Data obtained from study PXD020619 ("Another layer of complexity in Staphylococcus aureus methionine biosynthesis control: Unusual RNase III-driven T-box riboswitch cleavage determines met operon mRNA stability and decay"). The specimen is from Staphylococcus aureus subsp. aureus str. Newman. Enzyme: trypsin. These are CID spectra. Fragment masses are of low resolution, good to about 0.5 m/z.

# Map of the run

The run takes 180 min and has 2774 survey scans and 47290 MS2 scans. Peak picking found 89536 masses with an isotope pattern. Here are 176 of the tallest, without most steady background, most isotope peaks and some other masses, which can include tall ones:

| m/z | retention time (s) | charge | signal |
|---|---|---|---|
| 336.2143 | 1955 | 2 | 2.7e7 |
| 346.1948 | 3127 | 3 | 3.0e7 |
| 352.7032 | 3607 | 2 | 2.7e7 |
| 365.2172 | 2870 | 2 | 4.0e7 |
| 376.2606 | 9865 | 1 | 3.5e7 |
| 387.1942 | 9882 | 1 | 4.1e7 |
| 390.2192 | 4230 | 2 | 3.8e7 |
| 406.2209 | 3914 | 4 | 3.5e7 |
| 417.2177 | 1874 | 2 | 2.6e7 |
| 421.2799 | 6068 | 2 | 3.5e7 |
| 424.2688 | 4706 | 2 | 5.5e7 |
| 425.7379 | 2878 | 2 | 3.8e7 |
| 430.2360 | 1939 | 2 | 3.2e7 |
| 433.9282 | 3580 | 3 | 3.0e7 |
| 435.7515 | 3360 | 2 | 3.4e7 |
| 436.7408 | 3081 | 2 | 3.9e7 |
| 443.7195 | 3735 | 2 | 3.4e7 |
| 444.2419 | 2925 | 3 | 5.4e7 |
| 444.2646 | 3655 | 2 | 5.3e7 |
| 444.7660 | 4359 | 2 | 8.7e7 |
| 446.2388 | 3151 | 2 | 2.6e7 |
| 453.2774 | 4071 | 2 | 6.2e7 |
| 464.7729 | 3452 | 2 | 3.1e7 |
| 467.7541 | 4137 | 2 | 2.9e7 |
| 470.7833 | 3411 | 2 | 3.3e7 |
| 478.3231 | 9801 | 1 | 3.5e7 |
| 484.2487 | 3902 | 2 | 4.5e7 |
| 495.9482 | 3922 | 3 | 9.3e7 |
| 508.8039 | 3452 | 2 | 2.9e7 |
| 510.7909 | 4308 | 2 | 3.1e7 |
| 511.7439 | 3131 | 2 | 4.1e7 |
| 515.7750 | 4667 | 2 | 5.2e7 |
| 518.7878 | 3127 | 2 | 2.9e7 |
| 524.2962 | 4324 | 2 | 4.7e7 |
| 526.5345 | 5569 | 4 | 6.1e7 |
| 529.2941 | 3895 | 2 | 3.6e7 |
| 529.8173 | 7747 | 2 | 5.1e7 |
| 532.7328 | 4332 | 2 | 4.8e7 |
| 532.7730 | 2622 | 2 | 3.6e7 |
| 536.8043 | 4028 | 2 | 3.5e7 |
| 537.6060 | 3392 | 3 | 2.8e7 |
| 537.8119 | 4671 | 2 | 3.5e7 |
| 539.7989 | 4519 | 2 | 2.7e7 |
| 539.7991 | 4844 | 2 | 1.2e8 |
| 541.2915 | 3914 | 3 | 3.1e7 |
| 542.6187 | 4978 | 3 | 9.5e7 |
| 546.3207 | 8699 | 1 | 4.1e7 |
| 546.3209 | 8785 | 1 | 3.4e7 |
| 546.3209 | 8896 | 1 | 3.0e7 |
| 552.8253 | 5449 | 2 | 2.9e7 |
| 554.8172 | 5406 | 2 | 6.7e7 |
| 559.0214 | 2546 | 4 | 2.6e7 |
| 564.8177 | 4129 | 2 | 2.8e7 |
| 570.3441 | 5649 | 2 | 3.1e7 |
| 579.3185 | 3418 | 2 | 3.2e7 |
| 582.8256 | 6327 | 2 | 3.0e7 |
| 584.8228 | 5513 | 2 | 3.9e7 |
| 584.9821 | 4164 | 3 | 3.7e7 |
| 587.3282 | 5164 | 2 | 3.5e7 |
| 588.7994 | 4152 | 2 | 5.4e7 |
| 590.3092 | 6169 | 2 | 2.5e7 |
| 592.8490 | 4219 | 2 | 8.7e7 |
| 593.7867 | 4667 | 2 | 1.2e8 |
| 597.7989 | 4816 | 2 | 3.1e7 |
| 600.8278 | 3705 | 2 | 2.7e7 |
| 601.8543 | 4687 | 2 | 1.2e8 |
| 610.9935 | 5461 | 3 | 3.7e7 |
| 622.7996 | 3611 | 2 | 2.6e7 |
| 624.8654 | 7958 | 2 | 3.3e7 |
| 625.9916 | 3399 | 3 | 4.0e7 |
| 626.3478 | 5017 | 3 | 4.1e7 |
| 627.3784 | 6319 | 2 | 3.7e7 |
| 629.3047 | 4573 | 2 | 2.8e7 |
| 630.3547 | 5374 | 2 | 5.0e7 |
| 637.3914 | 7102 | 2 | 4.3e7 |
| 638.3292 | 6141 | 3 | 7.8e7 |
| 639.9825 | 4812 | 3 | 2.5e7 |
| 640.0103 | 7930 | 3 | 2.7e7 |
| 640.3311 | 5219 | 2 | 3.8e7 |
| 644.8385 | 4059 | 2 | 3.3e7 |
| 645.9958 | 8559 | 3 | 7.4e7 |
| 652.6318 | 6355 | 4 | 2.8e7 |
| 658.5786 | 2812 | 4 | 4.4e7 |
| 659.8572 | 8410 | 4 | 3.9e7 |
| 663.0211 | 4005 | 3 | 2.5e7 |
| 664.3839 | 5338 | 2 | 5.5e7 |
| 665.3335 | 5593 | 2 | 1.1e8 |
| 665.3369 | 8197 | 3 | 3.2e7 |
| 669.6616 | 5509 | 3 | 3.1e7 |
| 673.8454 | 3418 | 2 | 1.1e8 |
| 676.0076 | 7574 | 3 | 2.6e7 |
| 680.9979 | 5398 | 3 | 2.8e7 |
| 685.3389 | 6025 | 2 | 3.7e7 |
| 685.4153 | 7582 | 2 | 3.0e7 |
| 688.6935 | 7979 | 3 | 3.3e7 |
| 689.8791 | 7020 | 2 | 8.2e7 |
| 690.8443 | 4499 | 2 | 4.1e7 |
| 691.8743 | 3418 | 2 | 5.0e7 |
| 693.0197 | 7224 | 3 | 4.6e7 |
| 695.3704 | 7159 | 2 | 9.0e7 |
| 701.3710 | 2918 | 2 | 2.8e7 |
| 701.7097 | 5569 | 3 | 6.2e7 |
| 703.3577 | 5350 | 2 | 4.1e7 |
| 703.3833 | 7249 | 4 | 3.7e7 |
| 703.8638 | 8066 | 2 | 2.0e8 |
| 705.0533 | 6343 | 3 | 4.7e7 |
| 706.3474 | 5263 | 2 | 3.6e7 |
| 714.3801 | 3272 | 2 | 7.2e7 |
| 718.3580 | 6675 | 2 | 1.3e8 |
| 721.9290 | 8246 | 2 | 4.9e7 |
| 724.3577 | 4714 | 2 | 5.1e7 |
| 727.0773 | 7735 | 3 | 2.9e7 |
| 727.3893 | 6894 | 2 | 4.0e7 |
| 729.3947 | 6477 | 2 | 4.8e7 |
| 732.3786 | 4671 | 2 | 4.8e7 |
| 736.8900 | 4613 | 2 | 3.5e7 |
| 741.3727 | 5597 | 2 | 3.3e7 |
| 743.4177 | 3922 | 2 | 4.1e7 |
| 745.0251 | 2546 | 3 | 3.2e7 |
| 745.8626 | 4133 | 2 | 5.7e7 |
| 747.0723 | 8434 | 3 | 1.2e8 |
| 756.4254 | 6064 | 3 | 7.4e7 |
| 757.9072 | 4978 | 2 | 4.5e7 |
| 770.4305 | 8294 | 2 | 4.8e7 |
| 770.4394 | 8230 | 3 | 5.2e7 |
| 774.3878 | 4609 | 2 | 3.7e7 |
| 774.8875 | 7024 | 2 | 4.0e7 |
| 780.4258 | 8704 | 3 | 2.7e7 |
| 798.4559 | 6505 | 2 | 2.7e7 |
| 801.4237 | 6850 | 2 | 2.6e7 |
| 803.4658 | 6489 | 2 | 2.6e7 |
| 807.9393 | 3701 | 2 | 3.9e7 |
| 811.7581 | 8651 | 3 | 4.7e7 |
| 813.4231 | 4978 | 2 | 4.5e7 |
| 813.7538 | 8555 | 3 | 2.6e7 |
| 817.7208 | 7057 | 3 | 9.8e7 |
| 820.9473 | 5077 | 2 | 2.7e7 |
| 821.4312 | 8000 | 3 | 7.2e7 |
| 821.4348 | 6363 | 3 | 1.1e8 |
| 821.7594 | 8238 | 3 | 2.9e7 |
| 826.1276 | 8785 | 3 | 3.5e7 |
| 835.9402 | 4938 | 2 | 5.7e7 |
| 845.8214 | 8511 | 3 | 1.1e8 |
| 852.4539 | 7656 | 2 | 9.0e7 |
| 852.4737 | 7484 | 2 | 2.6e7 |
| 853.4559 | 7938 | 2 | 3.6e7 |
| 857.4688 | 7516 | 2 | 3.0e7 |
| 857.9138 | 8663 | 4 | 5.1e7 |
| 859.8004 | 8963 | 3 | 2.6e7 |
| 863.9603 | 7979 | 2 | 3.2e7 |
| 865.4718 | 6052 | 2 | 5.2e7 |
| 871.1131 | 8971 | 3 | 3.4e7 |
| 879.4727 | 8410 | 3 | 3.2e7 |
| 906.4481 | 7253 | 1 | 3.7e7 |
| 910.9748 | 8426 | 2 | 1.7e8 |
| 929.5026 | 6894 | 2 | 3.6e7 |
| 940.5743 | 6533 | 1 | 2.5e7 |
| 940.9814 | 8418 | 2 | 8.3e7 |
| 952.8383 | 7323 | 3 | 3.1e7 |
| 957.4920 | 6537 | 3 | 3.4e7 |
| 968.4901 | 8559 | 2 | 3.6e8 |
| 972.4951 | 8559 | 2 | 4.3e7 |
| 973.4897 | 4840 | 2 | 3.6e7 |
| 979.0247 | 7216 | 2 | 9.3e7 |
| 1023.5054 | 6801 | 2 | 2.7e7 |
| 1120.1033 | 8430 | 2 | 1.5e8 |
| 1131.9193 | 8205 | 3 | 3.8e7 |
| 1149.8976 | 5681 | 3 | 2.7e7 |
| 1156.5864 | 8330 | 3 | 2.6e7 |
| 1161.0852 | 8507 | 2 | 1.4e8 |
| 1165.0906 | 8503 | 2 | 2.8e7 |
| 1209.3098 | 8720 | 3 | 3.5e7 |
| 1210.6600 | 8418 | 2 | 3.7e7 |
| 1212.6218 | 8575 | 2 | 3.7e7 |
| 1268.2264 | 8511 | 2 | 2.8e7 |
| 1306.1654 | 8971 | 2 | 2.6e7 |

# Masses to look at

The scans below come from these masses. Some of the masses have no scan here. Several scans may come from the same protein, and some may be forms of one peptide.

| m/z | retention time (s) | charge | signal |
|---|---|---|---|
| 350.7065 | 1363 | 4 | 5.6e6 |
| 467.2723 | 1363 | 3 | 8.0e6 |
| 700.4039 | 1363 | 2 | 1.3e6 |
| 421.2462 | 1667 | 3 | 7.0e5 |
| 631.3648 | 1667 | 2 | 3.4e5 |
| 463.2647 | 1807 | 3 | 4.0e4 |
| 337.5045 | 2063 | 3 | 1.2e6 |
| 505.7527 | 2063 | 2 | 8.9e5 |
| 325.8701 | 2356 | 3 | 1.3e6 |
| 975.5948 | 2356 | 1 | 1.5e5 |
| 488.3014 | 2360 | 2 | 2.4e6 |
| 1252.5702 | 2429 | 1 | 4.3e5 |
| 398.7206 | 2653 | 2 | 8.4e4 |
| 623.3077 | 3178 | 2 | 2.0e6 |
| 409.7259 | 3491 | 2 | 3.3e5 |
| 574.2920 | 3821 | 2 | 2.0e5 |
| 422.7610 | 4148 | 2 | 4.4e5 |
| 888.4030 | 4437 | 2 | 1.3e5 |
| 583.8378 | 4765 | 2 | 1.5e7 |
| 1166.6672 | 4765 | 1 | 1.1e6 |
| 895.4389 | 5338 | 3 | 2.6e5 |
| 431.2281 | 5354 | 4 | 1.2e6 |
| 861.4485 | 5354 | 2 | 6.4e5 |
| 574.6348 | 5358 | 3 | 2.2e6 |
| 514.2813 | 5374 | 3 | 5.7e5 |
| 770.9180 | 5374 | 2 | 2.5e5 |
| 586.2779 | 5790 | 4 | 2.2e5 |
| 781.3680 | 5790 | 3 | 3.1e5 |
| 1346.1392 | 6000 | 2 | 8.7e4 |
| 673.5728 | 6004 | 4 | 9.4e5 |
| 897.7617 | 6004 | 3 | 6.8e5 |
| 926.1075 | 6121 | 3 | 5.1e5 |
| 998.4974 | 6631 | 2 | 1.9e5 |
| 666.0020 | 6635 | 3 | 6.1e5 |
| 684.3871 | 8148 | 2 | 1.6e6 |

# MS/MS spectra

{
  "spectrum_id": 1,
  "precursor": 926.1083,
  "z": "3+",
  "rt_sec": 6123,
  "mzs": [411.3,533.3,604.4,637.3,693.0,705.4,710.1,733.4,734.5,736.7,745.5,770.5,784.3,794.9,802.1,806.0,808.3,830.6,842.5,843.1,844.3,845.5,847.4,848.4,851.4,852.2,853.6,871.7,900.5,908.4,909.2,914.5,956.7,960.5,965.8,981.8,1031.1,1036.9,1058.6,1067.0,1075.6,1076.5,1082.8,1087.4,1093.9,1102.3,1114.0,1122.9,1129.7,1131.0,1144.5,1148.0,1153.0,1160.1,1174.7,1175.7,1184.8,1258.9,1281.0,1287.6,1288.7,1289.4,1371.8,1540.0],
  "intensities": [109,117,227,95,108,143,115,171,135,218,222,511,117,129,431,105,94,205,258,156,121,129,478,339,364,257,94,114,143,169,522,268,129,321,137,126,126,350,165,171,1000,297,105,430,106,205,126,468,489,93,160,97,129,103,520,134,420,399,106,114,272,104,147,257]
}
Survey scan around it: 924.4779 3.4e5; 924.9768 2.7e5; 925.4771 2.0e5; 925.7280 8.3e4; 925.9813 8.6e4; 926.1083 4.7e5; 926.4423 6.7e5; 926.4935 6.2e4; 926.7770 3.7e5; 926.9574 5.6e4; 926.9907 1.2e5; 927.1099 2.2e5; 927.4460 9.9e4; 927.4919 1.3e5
Assignment: SEQQTMSELKQQALVDINEANDER
Match probability: 0.99
From: Phenylalanine--tRNA ligase alpha subunit (pheS, A6QG39)
Matched peaks:
m/z 1075.6: y9
m/z 909.2: b16++
m/z 1174.7: y10
m/z 847.4: y7
m/z 1122.9: b20++
m/z 802.1: b14++
m/z 1087.4: b19++
m/z 851.4: b15++
m/z 1036.9: y18++
m/z 960.5: y8
m/z 1076.5: y9 iso1
m/z 604.4: y5
m/z 745.5: b13++
m/z 1102.3: y19++
m/z 733.4: y6
m/z 705.4: b6
m/z 965.8: b17++
m/z 1175.7: y10 iso1
m/z 956.7: b17-H2O++
m/z 1153.0: y20++
m/z 533.3: y4
m/z 710.1: b12++
m/z 1287.6: y11
m/z 1281.0: y22++
m/z 808.3: y14++

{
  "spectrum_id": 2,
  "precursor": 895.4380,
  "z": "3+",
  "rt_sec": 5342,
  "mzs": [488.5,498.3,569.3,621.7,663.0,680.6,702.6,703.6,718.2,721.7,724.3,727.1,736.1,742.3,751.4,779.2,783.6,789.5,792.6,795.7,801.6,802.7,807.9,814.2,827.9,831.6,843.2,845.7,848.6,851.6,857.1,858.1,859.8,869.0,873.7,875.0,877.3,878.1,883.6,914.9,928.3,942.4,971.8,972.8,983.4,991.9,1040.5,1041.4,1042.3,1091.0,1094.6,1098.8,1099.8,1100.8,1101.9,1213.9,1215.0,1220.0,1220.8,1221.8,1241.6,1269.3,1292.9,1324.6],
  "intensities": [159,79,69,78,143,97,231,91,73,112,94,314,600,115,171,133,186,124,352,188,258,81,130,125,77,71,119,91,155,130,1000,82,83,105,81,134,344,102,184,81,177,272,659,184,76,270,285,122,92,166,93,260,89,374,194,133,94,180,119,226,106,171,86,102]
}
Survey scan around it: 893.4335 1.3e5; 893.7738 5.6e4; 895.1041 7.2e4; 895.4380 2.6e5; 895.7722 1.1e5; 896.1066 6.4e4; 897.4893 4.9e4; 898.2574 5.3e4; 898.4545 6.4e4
Assignment: DSDDATHSHQFTQIEGLVVDKNVK picked at isotope +1
Match probability: 0.85
Other contenders: anything else [0.15]
Matched peaks:
m/z 857.1: b15++
m/z 971.8: y9
m/z 736.1: b13++
m/z 1100.8: y10
m/z 792.6: b14++
m/z 942.4: b17++
m/z 991.9: b18++
m/z 1098.8: b20++
m/z 801.6: y7
m/z 702.6: y6
m/z 1101.9: y10 iso1
m/z 795.7: y14++
m/z 783.6: y7-H2O or b14-H2O++
m/z 972.8: y9 iso1
m/z 1220.0: b22++
m/z 928.3: y16++
m/z 1269.3: b23++
m/z 1091.0: y19++
m/z 488.5: y4
m/z 1213.9: y11
m/z 1241.6: b11
m/z 1324.6: b12-H2O
m/z 1215.0: y11 iso1
m/z 1094.6: b10
m/z 703.6: y6 iso1
m/z 859.8: y15++
m/z 802.7: y7 iso1
m/z 621.7: b11++
m/z 827.9: y22+++

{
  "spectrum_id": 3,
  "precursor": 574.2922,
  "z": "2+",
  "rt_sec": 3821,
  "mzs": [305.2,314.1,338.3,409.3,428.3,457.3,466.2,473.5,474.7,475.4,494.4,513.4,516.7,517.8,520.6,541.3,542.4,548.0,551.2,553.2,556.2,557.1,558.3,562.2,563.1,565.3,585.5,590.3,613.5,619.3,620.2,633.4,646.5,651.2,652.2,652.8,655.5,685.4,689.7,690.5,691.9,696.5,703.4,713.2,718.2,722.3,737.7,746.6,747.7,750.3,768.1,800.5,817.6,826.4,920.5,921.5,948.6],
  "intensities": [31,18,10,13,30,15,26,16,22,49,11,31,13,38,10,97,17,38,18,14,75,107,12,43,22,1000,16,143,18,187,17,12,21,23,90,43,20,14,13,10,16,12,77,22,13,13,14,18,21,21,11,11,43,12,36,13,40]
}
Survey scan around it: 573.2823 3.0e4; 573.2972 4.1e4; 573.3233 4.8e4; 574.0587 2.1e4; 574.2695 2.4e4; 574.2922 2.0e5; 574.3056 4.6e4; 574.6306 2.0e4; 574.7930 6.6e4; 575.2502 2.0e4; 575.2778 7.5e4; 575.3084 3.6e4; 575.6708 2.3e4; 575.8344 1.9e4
Assignment: QAMNIDGLGTK
Match probability: 0.99
From: DNA ligase (ligA, A6QID2)
Matched peaks:
m/z 565.3: precursor-H2O++
m/z 590.3: y6
m/z 541.3: b5-NH3
m/z 703.4: y7
m/z 475.4: y5
m/z 817.6: y8
m/z 948.6: y9
m/z 305.2: y3
m/z 428.3: b4-NH3
m/z 655.5: b6-H2O
m/z 542.4: b5-NH3 iso1

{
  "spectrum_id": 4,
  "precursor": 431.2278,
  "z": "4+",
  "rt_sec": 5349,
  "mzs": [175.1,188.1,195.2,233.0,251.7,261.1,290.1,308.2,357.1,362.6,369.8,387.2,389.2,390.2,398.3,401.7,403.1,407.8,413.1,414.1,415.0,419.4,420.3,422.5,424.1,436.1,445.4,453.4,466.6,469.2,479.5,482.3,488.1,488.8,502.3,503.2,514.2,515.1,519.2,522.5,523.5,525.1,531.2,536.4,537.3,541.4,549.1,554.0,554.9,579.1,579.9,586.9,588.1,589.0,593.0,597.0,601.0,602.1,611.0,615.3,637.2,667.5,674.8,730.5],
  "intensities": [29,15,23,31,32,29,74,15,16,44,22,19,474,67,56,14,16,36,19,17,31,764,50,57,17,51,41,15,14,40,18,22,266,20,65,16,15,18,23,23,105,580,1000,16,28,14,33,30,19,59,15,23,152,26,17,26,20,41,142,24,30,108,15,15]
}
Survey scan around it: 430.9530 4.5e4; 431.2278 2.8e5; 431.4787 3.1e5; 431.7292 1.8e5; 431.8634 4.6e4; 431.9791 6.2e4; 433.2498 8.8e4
Assignment: MENFDKVKDIIVDR
Match probability: 0.99
From: Acyl carrier protein (acpP, A6QGD2)
Matched peaks:
m/z 531.2: y13+++
m/z 525.1: y13-H2O+++
m/z 389.2: y3
m/z 488.1: y12+++ or b8-H2O++
m/z 611.0: b10++
m/z 667.5: b11++
m/z 290.1: y2
m/z 390.2: y3 iso1
m/z 502.3: y4
m/z 233.0: a2
m/z 637.2: b5
m/z 261.1: b2
m/z 175.1: y1
m/z 615.3: y5
m/z 601.0: y10++
m/z 503.2: y4 iso1

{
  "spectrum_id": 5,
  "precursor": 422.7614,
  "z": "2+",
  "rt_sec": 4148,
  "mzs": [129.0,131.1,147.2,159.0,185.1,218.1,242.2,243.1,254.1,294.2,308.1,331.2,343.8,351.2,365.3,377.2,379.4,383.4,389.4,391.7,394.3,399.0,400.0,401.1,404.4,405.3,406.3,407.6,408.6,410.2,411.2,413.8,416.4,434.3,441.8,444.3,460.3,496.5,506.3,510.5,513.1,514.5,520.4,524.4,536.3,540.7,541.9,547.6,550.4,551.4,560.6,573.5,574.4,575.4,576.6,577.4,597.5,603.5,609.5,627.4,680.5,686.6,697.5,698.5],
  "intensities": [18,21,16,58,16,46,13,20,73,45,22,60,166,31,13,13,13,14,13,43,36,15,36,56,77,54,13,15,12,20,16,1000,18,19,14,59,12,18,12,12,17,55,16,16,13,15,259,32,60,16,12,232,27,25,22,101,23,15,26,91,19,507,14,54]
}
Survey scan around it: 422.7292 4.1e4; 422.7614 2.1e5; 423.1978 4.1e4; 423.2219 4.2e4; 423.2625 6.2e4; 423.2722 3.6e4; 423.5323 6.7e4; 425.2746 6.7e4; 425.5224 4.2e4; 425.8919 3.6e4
Assignment: GTLELLAK
Match probability: 0.99
From: Phenylalanine--tRNA ligase alpha subunit (pheS, A6QG39)
Matched peaks:
m/z 413.8: precursor-H2O++
m/z 686.6: y6
m/z 573.5: y5
m/z 343.8: y6++
m/z 627.4: b6
m/z 254.1: b3-H2O
m/z 331.2: y3
m/z 444.3: y4
m/z 159.0: b2
m/z 401.1: b4
m/z 514.5: b5
m/z 698.5: b7
m/z 218.1: y2
m/z 394.3: y7++
m/z 574.4: y5 iso1
m/z 609.5: b6-H2O
m/z 131.1: a2

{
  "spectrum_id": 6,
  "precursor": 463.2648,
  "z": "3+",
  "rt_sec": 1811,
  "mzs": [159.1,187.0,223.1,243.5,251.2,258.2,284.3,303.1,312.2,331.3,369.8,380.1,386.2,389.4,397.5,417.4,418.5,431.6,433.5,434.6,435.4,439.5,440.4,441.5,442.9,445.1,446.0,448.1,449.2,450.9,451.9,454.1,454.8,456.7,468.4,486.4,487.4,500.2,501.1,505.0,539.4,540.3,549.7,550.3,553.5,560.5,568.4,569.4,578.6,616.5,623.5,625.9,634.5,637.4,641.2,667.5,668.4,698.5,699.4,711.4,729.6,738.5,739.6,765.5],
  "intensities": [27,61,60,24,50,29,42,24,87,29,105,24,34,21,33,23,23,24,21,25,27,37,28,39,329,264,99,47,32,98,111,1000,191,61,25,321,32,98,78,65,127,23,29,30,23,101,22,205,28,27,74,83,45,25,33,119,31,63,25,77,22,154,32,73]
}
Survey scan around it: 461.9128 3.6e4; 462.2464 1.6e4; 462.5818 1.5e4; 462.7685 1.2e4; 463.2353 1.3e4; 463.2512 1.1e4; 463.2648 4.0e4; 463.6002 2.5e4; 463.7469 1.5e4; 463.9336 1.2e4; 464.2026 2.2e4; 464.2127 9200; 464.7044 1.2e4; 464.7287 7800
Assignment: HIEIGSKHPLTR
Match probability: 0.99
From: Phenylalanine--tRNA ligase alpha subunit (pheS, A6QG39)
Matched peaks:
m/z 442.9: b8-H2O++
m/z 486.4: y4
m/z 569.4: y10++
m/z 451.9: b8++
m/z 560.5: y10-H2O++
m/z 500.2: b9++
m/z 312.2: y5++
m/z 625.9: y11++
m/z 623.5: y5
m/z 765.5: b7
m/z 251.2: b2
m/z 487.4: y4 iso1
m/z 550.3: b5
m/z 637.4: b6
m/z 389.4: y3

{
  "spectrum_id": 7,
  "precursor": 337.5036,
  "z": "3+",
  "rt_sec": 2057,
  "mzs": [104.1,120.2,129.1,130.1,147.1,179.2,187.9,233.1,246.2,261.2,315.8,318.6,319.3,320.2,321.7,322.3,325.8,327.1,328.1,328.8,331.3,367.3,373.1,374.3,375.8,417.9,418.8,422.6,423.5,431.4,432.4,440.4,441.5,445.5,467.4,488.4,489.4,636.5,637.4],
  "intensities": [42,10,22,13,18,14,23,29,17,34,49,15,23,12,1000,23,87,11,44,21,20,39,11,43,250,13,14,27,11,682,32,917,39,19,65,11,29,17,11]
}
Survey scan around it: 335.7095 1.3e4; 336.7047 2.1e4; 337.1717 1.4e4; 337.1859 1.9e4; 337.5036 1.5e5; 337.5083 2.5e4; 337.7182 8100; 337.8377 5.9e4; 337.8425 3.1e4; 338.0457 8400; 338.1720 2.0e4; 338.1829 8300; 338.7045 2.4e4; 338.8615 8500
Assignment: MENFDKVK
Match probability: 0.99
From: Acyl carrier protein (acpP, A6QGD2)
Matched peaks:
m/z 440.4: y7++
m/z 431.4: y7-H2O++
m/z 375.8: y6++
m/z 374.3: y3
m/z 261.2: b2
m/z 489.4: y4
m/z 233.1: a2
m/z 129.1: y1-H2O

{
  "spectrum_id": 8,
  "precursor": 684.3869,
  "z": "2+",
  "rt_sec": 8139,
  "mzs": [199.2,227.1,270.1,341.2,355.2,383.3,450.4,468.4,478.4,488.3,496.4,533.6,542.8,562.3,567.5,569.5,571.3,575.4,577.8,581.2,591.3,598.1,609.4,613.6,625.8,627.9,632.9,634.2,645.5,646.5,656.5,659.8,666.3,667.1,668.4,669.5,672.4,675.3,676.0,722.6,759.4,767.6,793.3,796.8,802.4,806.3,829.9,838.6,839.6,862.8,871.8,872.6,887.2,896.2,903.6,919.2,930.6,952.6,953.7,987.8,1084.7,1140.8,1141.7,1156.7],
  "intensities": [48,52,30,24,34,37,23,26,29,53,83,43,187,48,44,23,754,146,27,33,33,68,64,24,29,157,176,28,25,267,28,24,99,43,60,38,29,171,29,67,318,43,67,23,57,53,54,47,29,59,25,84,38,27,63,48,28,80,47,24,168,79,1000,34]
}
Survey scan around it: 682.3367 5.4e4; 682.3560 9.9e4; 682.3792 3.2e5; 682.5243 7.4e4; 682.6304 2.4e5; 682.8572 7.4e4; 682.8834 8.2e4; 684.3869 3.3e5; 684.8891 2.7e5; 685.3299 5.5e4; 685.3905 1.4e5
Assignment: LIGPDLLASFEGK(+8)
Match probability: 0.99
From: Phosphoribosylglycinamide formyltransferase (purN, A0A0H3KC25)
Matched peaks:
m/z 1141.7: y11
m/z 571.3: y11++
m/z 759.4: y7
m/z 646.5: y6
m/z 542.8: y10++
m/z 675.3: precursor-H2O++
m/z 1084.7: y10
m/z 627.9: y12++
m/z 575.4: y5
m/z 872.6: y8
m/z 496.4: b5
m/z 722.6: b7
m/z 609.4: b6
m/z 488.3: y4
m/z 1156.7: b11
m/z 478.4: b5-H2O
m/z 468.4: a5
m/z 341.2: y3

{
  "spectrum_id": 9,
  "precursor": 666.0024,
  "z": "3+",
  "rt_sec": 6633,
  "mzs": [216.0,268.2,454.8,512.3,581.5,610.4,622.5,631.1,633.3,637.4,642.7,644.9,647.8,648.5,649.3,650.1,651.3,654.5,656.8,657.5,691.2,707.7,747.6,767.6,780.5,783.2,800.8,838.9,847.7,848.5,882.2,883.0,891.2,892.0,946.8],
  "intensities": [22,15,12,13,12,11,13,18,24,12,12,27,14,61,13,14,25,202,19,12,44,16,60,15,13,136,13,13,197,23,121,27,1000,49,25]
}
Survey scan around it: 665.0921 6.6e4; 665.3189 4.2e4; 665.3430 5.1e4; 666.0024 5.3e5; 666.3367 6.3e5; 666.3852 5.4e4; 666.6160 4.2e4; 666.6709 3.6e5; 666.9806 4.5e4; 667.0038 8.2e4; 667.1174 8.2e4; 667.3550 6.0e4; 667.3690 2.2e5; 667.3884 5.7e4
Assignment: SQSEALDELDKLGFTTNK
Match probability: 0.99
From: DNA ligase (ligA, A6QID2)
Matched peaks:
m/z 891.2: y16++
m/z 847.7: y15++
m/z 783.2: y14++
m/z 882.2: y16-H2O++
m/z 747.6: y13++
m/z 691.2: y12++
m/z 633.3: y11++
m/z 216.0: b2

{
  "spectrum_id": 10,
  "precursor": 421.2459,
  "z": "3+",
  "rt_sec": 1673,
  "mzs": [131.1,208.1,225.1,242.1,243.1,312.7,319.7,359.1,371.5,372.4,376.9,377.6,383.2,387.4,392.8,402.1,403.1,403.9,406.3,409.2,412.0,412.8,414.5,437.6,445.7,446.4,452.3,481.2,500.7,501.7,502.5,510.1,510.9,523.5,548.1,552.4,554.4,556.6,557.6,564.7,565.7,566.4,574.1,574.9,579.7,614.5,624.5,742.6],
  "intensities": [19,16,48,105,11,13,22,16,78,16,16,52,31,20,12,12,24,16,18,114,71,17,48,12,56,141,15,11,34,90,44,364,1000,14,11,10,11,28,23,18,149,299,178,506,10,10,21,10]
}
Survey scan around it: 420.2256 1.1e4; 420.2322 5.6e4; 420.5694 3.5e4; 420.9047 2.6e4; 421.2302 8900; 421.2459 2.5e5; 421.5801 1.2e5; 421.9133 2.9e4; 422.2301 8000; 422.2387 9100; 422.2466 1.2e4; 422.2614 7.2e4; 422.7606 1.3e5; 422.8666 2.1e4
Assignment: IQETR(+10)PLSATK(+8)
Match probability: 0.99
From: Small ribosomal subunit protein uS17 (rpsQ, A6QJ83)
Matched peaks:
m/z 510.9: y9++
m/z 574.9: y10++
m/z 446.4: y8++
m/z 242.1: b2
m/z 371.5: b3
m/z 414.5: y4
m/z 624.5: y6
m/z 372.4: b3 iso1

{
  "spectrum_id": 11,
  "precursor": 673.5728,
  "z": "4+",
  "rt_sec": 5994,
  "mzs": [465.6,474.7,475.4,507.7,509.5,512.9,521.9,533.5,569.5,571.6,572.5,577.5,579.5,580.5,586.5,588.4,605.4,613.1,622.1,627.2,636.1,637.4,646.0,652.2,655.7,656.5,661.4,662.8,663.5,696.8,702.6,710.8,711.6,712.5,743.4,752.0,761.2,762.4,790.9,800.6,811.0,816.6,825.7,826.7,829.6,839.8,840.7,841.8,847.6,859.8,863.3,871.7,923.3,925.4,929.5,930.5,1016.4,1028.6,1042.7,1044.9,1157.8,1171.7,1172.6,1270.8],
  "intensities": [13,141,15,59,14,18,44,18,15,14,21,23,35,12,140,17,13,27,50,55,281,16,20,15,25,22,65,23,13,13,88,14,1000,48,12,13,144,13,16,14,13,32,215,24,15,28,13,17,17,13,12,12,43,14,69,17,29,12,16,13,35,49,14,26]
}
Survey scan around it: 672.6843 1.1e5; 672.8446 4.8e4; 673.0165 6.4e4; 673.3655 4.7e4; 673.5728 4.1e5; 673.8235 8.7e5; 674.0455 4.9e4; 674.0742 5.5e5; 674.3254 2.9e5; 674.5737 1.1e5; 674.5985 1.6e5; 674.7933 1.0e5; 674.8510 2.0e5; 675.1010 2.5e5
Assignment: IEHDTFGEIEVPADKYWGAQTER
Match probability: 0.99
From: Fumarate hydratase class II (fumC, P64172)
Matched peaks:
m/z 711.6: y12++
m/z 636.1: b11++
m/z 825.7: y14++
m/z 761.2: y13++
m/z 474.7: y12+++
m/z 586.5: b10++ or y5-H2O
m/z 702.6: y12-H2O++
m/z 929.5: b8
m/z 661.4: y6
m/z 1171.7: b10
m/z 521.9: b9++
m/z 923.3: b16++
m/z 816.6: y14-H2O++
m/z 1016.4: b17++
m/z 1270.8: b11
m/z 930.5: b8 iso1
m/z 1172.6: b10 iso1

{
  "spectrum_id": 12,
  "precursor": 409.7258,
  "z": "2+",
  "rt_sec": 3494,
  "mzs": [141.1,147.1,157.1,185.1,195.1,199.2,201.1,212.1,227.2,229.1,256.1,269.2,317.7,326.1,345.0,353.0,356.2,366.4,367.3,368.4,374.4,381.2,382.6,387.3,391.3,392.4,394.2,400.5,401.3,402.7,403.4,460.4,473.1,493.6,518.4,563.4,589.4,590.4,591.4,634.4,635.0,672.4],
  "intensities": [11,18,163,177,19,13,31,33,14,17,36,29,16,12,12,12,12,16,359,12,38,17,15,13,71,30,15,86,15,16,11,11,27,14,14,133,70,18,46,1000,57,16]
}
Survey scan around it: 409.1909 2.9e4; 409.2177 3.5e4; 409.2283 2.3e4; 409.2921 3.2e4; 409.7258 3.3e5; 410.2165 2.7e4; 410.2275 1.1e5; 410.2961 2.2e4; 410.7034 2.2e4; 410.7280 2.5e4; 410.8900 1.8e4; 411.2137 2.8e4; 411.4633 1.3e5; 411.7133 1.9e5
Assignment: ALAGDLMK
Match probability: 0.99
From: Fumarate hydratase class II (fumC, P64172)
Matched peaks:
m/z 634.4: y6
m/z 185.1: b2
m/z 157.1: a2
m/z 563.4: y5
m/z 391.3: y3
m/z 256.1: b3

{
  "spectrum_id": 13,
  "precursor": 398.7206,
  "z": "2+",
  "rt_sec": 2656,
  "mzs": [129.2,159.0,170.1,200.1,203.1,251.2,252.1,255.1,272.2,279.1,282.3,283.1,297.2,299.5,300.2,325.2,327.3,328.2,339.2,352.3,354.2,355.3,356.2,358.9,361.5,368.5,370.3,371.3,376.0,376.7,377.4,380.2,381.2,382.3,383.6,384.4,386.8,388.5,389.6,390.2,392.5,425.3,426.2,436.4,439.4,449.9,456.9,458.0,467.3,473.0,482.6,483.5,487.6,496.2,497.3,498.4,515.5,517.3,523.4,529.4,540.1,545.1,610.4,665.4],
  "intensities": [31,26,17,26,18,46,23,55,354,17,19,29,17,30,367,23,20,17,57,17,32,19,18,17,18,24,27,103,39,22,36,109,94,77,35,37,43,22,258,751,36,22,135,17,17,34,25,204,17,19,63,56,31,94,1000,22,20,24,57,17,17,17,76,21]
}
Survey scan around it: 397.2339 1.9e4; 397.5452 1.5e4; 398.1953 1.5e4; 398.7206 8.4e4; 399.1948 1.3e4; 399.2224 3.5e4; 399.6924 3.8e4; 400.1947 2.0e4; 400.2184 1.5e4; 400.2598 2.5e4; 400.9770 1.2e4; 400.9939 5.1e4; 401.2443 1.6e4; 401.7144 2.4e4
Assignment: WLASGPR(+10)
Match probability: 0.98
From: Fumarate hydratase class II (fumC, P64172)
Matched peaks:
m/z 497.3: y5
m/z 300.2: b2
m/z 272.2: a2
m/z 389.6: precursor-H2O++
m/z 426.2: y4
m/z 371.3: b3
m/z 610.4: y6
m/z 339.2: y3
m/z 498.4: y5 iso1

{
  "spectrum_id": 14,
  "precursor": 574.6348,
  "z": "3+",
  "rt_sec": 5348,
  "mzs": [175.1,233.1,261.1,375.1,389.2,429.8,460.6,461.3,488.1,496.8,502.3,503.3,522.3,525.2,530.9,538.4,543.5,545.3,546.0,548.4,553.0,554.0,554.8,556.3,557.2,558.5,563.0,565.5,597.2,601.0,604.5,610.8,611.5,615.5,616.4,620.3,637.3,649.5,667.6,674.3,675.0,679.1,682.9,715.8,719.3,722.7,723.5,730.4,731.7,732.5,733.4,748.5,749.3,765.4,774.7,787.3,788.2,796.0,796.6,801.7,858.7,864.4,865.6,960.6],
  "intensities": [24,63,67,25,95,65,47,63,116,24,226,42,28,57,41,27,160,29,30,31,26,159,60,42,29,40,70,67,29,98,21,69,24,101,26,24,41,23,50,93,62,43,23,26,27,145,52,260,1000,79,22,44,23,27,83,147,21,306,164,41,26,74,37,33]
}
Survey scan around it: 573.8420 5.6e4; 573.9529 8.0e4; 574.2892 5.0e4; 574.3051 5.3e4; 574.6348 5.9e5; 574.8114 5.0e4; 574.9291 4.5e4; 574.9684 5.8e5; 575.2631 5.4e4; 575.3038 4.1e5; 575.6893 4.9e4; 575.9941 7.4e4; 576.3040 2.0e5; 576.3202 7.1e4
Same neutral mass as scan 4, at another charge and at about the same time. Recurring here: that scan's b2, b5, b10++, y1, y3, y4, y5 and y10++.
Assignment: MENFDKVKDIIVDR
Match probability: 0.99
From: Acyl carrier protein (acpP, A6QGD2)
Matched peaks:
m/z 731.7: y12++
m/z 796.0: y13++
m/z 730.4: y6
m/z 502.3: y4
m/z 543.5: y9++
m/z 488.1: y12+++ or b8-H2O++
m/z 615.5: y5
m/z 601.0: y10++
m/z 389.2: y3
m/z 674.3: y11++
m/z 774.7: b13++
m/z 864.4: b7
m/z 610.8: b10++
m/z 261.1: b2
m/z 429.8: y7++
m/z 233.1: a2
m/z 503.3: y4 iso1
m/z 637.3: b5
m/z 865.6: b7 iso1
m/z 522.3: b4
m/z 765.4: b6
m/z 616.4: y5 iso1
m/z 375.1: b3
m/z 175.1: y1
m/z 496.8: b8++

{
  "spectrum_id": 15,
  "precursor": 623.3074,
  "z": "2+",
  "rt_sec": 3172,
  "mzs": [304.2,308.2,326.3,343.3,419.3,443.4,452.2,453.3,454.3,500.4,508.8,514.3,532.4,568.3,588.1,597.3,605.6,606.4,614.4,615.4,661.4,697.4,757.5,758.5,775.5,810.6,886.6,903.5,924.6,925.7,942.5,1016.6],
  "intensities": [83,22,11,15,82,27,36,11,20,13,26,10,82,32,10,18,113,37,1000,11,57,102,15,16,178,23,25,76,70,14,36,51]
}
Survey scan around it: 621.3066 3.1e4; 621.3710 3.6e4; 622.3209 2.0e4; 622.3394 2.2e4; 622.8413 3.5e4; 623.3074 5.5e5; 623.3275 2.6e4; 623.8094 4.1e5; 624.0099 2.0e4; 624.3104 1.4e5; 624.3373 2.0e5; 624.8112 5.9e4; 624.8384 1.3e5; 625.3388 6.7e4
Assignment: QTIQNELDER
Match probability: 0.99
From: Phenylalanine--tRNA ligase alpha subunit (pheS, A6QG39)
Matched peaks:
m/z 614.4: precursor-H2O++
m/z 775.5: y6
m/z 697.4: b6-NH3
m/z 304.2: y2
m/z 419.3: y3
m/z 532.4: y4
m/z 903.5: y7
m/z 924.6: b8-H2O
m/z 661.4: y5
m/z 1016.6: y8
m/z 942.5: b8
m/z 452.2: y7++
m/z 568.3: b5-NH3
m/z 508.8: y8++
m/z 886.6: y7-NH3
m/z 810.6: b7-NH3
m/z 454.3: b4-NH3
m/z 343.3: b3
m/z 757.5: y6-H2O
m/z 925.7: b8-H2O iso1

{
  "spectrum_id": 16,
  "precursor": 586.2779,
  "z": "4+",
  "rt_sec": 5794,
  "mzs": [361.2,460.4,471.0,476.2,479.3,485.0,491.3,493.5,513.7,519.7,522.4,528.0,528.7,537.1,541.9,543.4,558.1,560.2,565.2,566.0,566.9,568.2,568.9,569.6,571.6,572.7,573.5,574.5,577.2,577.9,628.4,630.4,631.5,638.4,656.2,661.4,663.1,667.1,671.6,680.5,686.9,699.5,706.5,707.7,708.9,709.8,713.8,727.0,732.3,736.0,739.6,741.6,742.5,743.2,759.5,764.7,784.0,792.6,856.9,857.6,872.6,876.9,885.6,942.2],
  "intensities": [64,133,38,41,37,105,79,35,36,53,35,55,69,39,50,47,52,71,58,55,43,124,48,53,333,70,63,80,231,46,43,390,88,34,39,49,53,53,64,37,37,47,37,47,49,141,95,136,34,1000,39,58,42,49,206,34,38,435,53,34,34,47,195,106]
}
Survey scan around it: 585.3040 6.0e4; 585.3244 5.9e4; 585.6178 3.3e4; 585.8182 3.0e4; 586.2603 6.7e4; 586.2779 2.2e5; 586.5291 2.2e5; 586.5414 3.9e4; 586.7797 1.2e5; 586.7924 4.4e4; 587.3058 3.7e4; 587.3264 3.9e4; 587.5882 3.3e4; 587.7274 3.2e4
Assignment: DSDDATHSHQFTQIEGLVVDK
Match probability: 0.99
From: Phenylalanine--tRNA ligase alpha subunit (pheS, A6QG39)
Matched peaks:
m/z 736.0: b13++
m/z 792.6: b14++
m/z 630.4: y6
m/z 571.6: b15+++
m/z 577.2: a6
m/z 759.5: y7
m/z 885.6: b16++
m/z 727.0: b13-H2O++ or b20-H2O+++
m/z 460.4: y4
m/z 942.2: b17++
m/z 631.5: y6 iso1
m/z 361.2: y3
m/z 856.9: b15++
m/z 872.6: y8

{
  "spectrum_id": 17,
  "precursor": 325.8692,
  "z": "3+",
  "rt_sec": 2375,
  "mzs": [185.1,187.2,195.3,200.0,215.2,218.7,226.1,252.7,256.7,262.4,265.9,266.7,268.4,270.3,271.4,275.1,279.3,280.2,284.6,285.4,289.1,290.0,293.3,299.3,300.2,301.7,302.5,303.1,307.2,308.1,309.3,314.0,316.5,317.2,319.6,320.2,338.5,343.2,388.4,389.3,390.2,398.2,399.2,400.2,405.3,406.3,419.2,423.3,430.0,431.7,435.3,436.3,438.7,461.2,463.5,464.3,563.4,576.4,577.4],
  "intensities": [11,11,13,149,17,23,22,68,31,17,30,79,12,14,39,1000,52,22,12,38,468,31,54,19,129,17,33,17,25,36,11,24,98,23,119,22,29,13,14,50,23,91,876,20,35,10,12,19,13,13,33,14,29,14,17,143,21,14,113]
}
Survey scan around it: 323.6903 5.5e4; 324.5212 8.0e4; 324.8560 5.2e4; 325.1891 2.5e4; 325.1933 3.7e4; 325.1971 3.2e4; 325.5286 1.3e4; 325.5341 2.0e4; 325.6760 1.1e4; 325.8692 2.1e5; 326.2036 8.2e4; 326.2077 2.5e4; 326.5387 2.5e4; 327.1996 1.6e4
Assignment: VK(+8)DIIVDR(+10)
Match probability: 0.90
From: Acyl carrier protein (acpP, A6QGD2)
Matched peaks:
m/z 399.2: y3
m/z 289.1: b5++
m/z 200.0: y3++
m/z 464.3: b4
m/z 300.2: y2
m/z 577.4: b5
m/z 256.7: y4++
m/z 400.2: y3 iso1

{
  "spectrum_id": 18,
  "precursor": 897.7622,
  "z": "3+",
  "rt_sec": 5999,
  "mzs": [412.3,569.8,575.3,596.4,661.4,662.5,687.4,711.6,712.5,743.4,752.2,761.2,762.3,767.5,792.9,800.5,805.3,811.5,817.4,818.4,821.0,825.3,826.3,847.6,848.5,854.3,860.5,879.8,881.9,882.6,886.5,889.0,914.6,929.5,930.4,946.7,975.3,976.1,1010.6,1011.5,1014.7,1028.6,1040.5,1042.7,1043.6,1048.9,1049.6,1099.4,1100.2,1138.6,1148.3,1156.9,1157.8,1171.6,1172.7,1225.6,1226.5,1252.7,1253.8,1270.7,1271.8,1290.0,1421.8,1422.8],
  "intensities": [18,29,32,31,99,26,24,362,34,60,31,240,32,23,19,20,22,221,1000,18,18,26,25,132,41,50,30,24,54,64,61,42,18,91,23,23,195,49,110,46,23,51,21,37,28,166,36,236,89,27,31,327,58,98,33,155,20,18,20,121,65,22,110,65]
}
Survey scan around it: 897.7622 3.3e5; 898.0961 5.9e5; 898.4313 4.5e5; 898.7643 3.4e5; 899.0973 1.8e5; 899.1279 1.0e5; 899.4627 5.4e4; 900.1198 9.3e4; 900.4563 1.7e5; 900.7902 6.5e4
The same neutral mass as scan 11, at another charge and at about the same time. Recurring here: that scan's b8, b10, b11, y6, y12++ and y13++.
Assignment: IEHDTFGEIEVPADKYWGAQTER
Match probability: 0.99
From: Fumarate hydratase class II (fumC, P64172)
Matched peaks:
m/z 817.4: y21+++
m/z 711.6: y12++
m/z 1156.9: y20++
m/z 761.2: y13++
m/z 1099.4: y19++
m/z 811.5: y21-H2O+++ or y21-NH3+++
m/z 975.3: y17++
m/z 1048.9: y18++
m/z 1225.6: y21++
m/z 847.6: y7
m/z 1270.7: b11
m/z 1421.8: y12
m/z 1010.6: y8
m/z 661.4: y6
m/z 1171.6: b10
m/z 929.5: b8
m/z 1271.8: b11 iso1
m/z 1422.8: y12 iso1
m/z 743.4: b6
m/z 1011.5: y8 iso1
m/z 848.5: y7 iso1
m/z 1042.7: b9
m/z 1172.7: b10 iso1
m/z 596.4: b5
m/z 1043.6: b9 iso1
m/z 1138.6: y9
m/z 662.5: y6 iso1
m/z 946.7: y16++
m/z 930.4: b8 iso1
m/z 800.5: b7

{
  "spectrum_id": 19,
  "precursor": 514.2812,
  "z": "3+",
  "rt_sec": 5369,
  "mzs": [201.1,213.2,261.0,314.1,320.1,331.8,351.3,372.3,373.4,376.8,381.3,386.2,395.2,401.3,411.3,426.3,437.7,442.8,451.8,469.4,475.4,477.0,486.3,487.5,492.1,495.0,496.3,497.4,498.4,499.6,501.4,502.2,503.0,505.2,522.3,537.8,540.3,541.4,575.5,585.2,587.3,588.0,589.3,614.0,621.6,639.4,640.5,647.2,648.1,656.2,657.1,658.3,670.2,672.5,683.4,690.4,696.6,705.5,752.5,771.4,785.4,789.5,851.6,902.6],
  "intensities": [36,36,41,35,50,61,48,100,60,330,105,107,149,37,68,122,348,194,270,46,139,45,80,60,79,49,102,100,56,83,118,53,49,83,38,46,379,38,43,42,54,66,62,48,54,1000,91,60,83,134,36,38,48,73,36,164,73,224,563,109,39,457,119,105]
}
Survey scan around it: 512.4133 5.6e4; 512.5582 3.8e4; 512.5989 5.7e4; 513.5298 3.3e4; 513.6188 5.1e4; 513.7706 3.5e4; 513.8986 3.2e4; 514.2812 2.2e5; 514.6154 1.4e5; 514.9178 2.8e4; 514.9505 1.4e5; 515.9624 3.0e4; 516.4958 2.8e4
Assignment: MDKTITVLVETYK
Match probability: 0.99
From: Small ribosomal subunit protein uS17 (rpsQ, A6QJ83)
Matched peaks:
m/z 639.4: y5
m/z 752.5: y6
m/z 789.5: b7
m/z 540.3: y4
m/z 376.8: y6++
m/z 451.8: b8++
m/z 705.5: y12++
m/z 442.8: b8-H2O++
m/z 690.4: b6
m/z 395.2: b7++
m/z 426.3: y7++
m/z 851.6: y7
m/z 501.4: b9++
m/z 902.6: b8
m/z 640.5: y5 iso1
m/z 648.1: y11++
m/z 411.3: y3
m/z 589.3: b5
m/z 477.0: y8++
m/z 522.3: y4-H2O
m/z 541.4: y4 iso1

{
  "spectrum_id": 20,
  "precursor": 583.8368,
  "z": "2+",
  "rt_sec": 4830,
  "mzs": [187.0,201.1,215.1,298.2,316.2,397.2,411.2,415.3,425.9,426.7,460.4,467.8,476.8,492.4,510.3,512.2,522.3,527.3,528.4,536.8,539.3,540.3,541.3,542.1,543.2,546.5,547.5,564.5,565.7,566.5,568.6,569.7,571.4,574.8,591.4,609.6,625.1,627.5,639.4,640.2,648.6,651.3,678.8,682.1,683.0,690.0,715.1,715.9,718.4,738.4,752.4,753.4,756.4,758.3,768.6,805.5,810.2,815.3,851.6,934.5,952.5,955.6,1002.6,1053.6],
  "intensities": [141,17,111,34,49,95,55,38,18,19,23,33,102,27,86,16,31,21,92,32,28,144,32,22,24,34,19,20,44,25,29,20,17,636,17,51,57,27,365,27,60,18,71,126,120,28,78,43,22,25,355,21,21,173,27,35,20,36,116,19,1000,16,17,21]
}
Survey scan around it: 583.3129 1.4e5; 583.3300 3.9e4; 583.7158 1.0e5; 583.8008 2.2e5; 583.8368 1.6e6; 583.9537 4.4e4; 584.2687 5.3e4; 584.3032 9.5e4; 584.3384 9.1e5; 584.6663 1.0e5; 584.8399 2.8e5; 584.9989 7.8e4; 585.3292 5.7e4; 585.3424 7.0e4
Compared with scan 19, the neutral mass is about 374.16 Da lighter. The peaks in common include scan 19's y3, y4, y5, y6, y7 and y8++. Shifted by that mass: scan 19's b5 to 215.1 (b2 here), b6 to 316.2 (b3 here), b7 to 415.3 (b4 here), b8 to 528.4 (b5 here).
Assignment: TITVLVETYK
Match probability: 0.99
From: Small ribosomal subunit protein uS17 (rpsQ, A6QJ83)
Matched peaks:
m/z 952.5: y8
m/z 574.8: precursor-H2O++
m/z 639.4: y5
m/z 752.4: y6
m/z 540.3: y4
m/z 187.0: a2
m/z 851.6: y7
m/z 215.1: b2
m/z 476.8: y8++
m/z 397.2: b4-H2O
m/z 528.4: b5
m/z 510.3: b5-H2O
m/z 411.2: y3
m/z 609.6: b6-H2O
m/z 316.2: b3
m/z 415.3: b4
m/z 298.2: b3-H2O
m/z 541.3: y4 iso1
m/z 522.3: y4-H2O
m/z 627.5: b6
m/z 640.2: y5 iso1
m/z 738.4: b7-H2O
m/z 756.4: b7
m/z 753.4: y6 iso1
m/z 1002.6: b9-H2O

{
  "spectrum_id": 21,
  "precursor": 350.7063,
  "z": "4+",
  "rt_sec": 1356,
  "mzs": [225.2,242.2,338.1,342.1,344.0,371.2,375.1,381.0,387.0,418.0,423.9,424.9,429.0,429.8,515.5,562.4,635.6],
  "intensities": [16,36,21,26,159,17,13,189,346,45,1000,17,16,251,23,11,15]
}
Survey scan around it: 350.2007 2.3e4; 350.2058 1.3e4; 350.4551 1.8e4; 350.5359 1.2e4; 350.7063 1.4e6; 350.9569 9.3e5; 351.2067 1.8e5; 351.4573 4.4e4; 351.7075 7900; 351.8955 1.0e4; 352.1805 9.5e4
Assignment: IQETRPLSATKR
Match probability: 0.99
From: Small ribosomal subunit protein uS17 (rpsQ, A6QJ83)
Matched peaks:
m/z 387.0: y7++
m/z 429.8: y11+++
m/z 381.0: y10-H2O+++
m/z 344.0: y9+++
m/z 242.2: b2
m/z 515.5: y9++

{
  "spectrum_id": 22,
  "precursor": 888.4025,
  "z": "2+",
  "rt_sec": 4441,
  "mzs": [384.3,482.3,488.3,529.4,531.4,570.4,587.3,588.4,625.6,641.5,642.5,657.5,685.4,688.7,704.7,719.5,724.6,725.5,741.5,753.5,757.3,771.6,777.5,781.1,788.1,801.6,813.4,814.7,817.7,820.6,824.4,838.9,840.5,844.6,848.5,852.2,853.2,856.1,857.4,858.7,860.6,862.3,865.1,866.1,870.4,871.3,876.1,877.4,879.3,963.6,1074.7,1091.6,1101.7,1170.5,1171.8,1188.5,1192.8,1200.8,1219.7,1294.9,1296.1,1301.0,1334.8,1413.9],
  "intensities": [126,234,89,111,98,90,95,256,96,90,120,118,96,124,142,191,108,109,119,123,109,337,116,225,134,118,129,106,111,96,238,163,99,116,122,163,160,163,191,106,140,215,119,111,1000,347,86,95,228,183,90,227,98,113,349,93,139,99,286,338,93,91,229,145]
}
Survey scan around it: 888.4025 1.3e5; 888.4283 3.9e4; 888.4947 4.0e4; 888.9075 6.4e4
Assignment: VNDLDQQDEMGFTQK(+8)
Match probability: 0.99
From: DNA ligase (ligA, A6QID2)
Matched peaks:
m/z 1219.7: y10
m/z 588.4: y5
m/z 1334.8: y11
m/z 1091.6: y9
m/z 719.5: y6
m/z 963.6: y8
m/z 813.4: b7
m/z 384.3: y3
m/z 848.5: y7
m/z 657.5: a6
m/z 529.4: a5
m/z 724.6: y12++
m/z 531.4: y4
m/z 685.4: b6
m/z 1188.5: b10
m/z 570.4: y5-H2O

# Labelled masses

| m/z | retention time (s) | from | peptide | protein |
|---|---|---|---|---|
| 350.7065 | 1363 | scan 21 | IQETRPLSATKR | rpsQ |
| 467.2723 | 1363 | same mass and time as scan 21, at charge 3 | IQETRPLSATKR | rpsQ |
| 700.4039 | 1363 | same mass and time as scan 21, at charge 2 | IQETRPLSATKR | rpsQ |
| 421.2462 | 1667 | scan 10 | IQETR(+10)PLSATK(+8) | rpsQ |
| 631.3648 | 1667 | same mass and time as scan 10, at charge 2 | IQETR(+10)PLSATK(+8) | rpsQ |
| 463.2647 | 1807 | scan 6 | HIEIGSKHPLTR | pheS |
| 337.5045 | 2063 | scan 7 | MENFDKVK | acpP |
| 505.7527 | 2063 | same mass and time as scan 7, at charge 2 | MENFDKVK | acpP |
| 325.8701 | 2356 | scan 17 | VK(+8)DIIVDR(+10) | acpP |
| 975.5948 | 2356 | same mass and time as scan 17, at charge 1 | VK(+8)DIIVDR(+10) | acpP |
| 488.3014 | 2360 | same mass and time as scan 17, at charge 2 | VK(+8)DIIVDR(+10) | acpP |
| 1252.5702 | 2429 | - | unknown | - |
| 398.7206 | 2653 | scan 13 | WLASGPR(+10) | fumC |
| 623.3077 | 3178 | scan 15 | QTIQNELDER | pheS |
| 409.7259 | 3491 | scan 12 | ALAGDLMK | fumC |
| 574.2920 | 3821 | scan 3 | QAMNIDGLGTK | ligA |
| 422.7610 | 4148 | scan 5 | GTLELLAK | pheS |
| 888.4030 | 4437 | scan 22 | VNDLDQQDEMGFTQK(+8) | ligA |
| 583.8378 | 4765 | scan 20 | TITVLVETYK | rpsQ |
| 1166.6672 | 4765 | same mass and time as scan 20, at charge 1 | TITVLVETYK | rpsQ |
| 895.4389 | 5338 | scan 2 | DSDDATHSHQFTQIEGLVVDKNVK picked at isotope +1 | - |
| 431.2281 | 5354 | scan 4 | MENFDKVKDIIVDR | acpP |
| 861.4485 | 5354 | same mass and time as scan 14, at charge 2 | MENFDKVKDIIVDR | acpP |
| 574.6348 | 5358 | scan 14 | MENFDKVKDIIVDR | acpP |
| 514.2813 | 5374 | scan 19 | MDKTITVLVETYK | rpsQ |
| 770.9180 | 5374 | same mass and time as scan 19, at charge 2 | MDKTITVLVETYK | rpsQ |
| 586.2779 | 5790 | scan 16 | DSDDATHSHQFTQIEGLVVDK | pheS |
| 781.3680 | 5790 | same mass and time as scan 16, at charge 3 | DSDDATHSHQFTQIEGLVVDK | pheS |
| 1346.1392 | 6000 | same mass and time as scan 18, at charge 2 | IEHDTFGEIEVPADKYWGAQTER | fumC |
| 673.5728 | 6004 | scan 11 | IEHDTFGEIEVPADKYWGAQTER | fumC |
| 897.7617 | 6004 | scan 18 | IEHDTFGEIEVPADKYWGAQTER | fumC |
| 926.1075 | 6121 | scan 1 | SEQQTMSELKQQALVDINEANDER | pheS |
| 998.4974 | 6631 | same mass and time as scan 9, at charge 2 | SQSEALDELDKLGFTTNK | ligA |
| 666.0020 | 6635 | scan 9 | SQSEALDELDKLGFTTNK | ligA |
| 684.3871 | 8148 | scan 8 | LIGPDLLASFEGK(+8) | purN |

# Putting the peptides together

- Scans 1, 5, 6, 15 and 16: 5 peptides of Phenylalanine--tRNA ligase alpha subunit (pheS, A6QG39). These scans cover residues 2-25, 68-77, 103-114, 202-222 and 231-238 of its 352 residues.
- Scans 3, 9 and 22: 3 peptides of DNA ligase (ligA, A6QID2). These scans cover residues 231-248, 284-298 and 439-449 of its 667 residues.
- Scans 4, 7, 14 and 17: 3 peptides of Acyl carrier protein (acpP, A6QGD2). These scans cover residues 1-14 of its 77 residues.
- Scans 10, 19, 20 and 21: 4 peptides of Small ribosomal subunit protein uS17 (rpsQ, A6QJ83). These scans cover residues 19-31 and 63-74 of its 87 residues.
- Scans 11, 12, 13 and 18: 3 peptides of Fumarate hydratase class II (fumC, P64172). These scans cover residues 5-27, 281-288 and 295-301 of its 461 residues.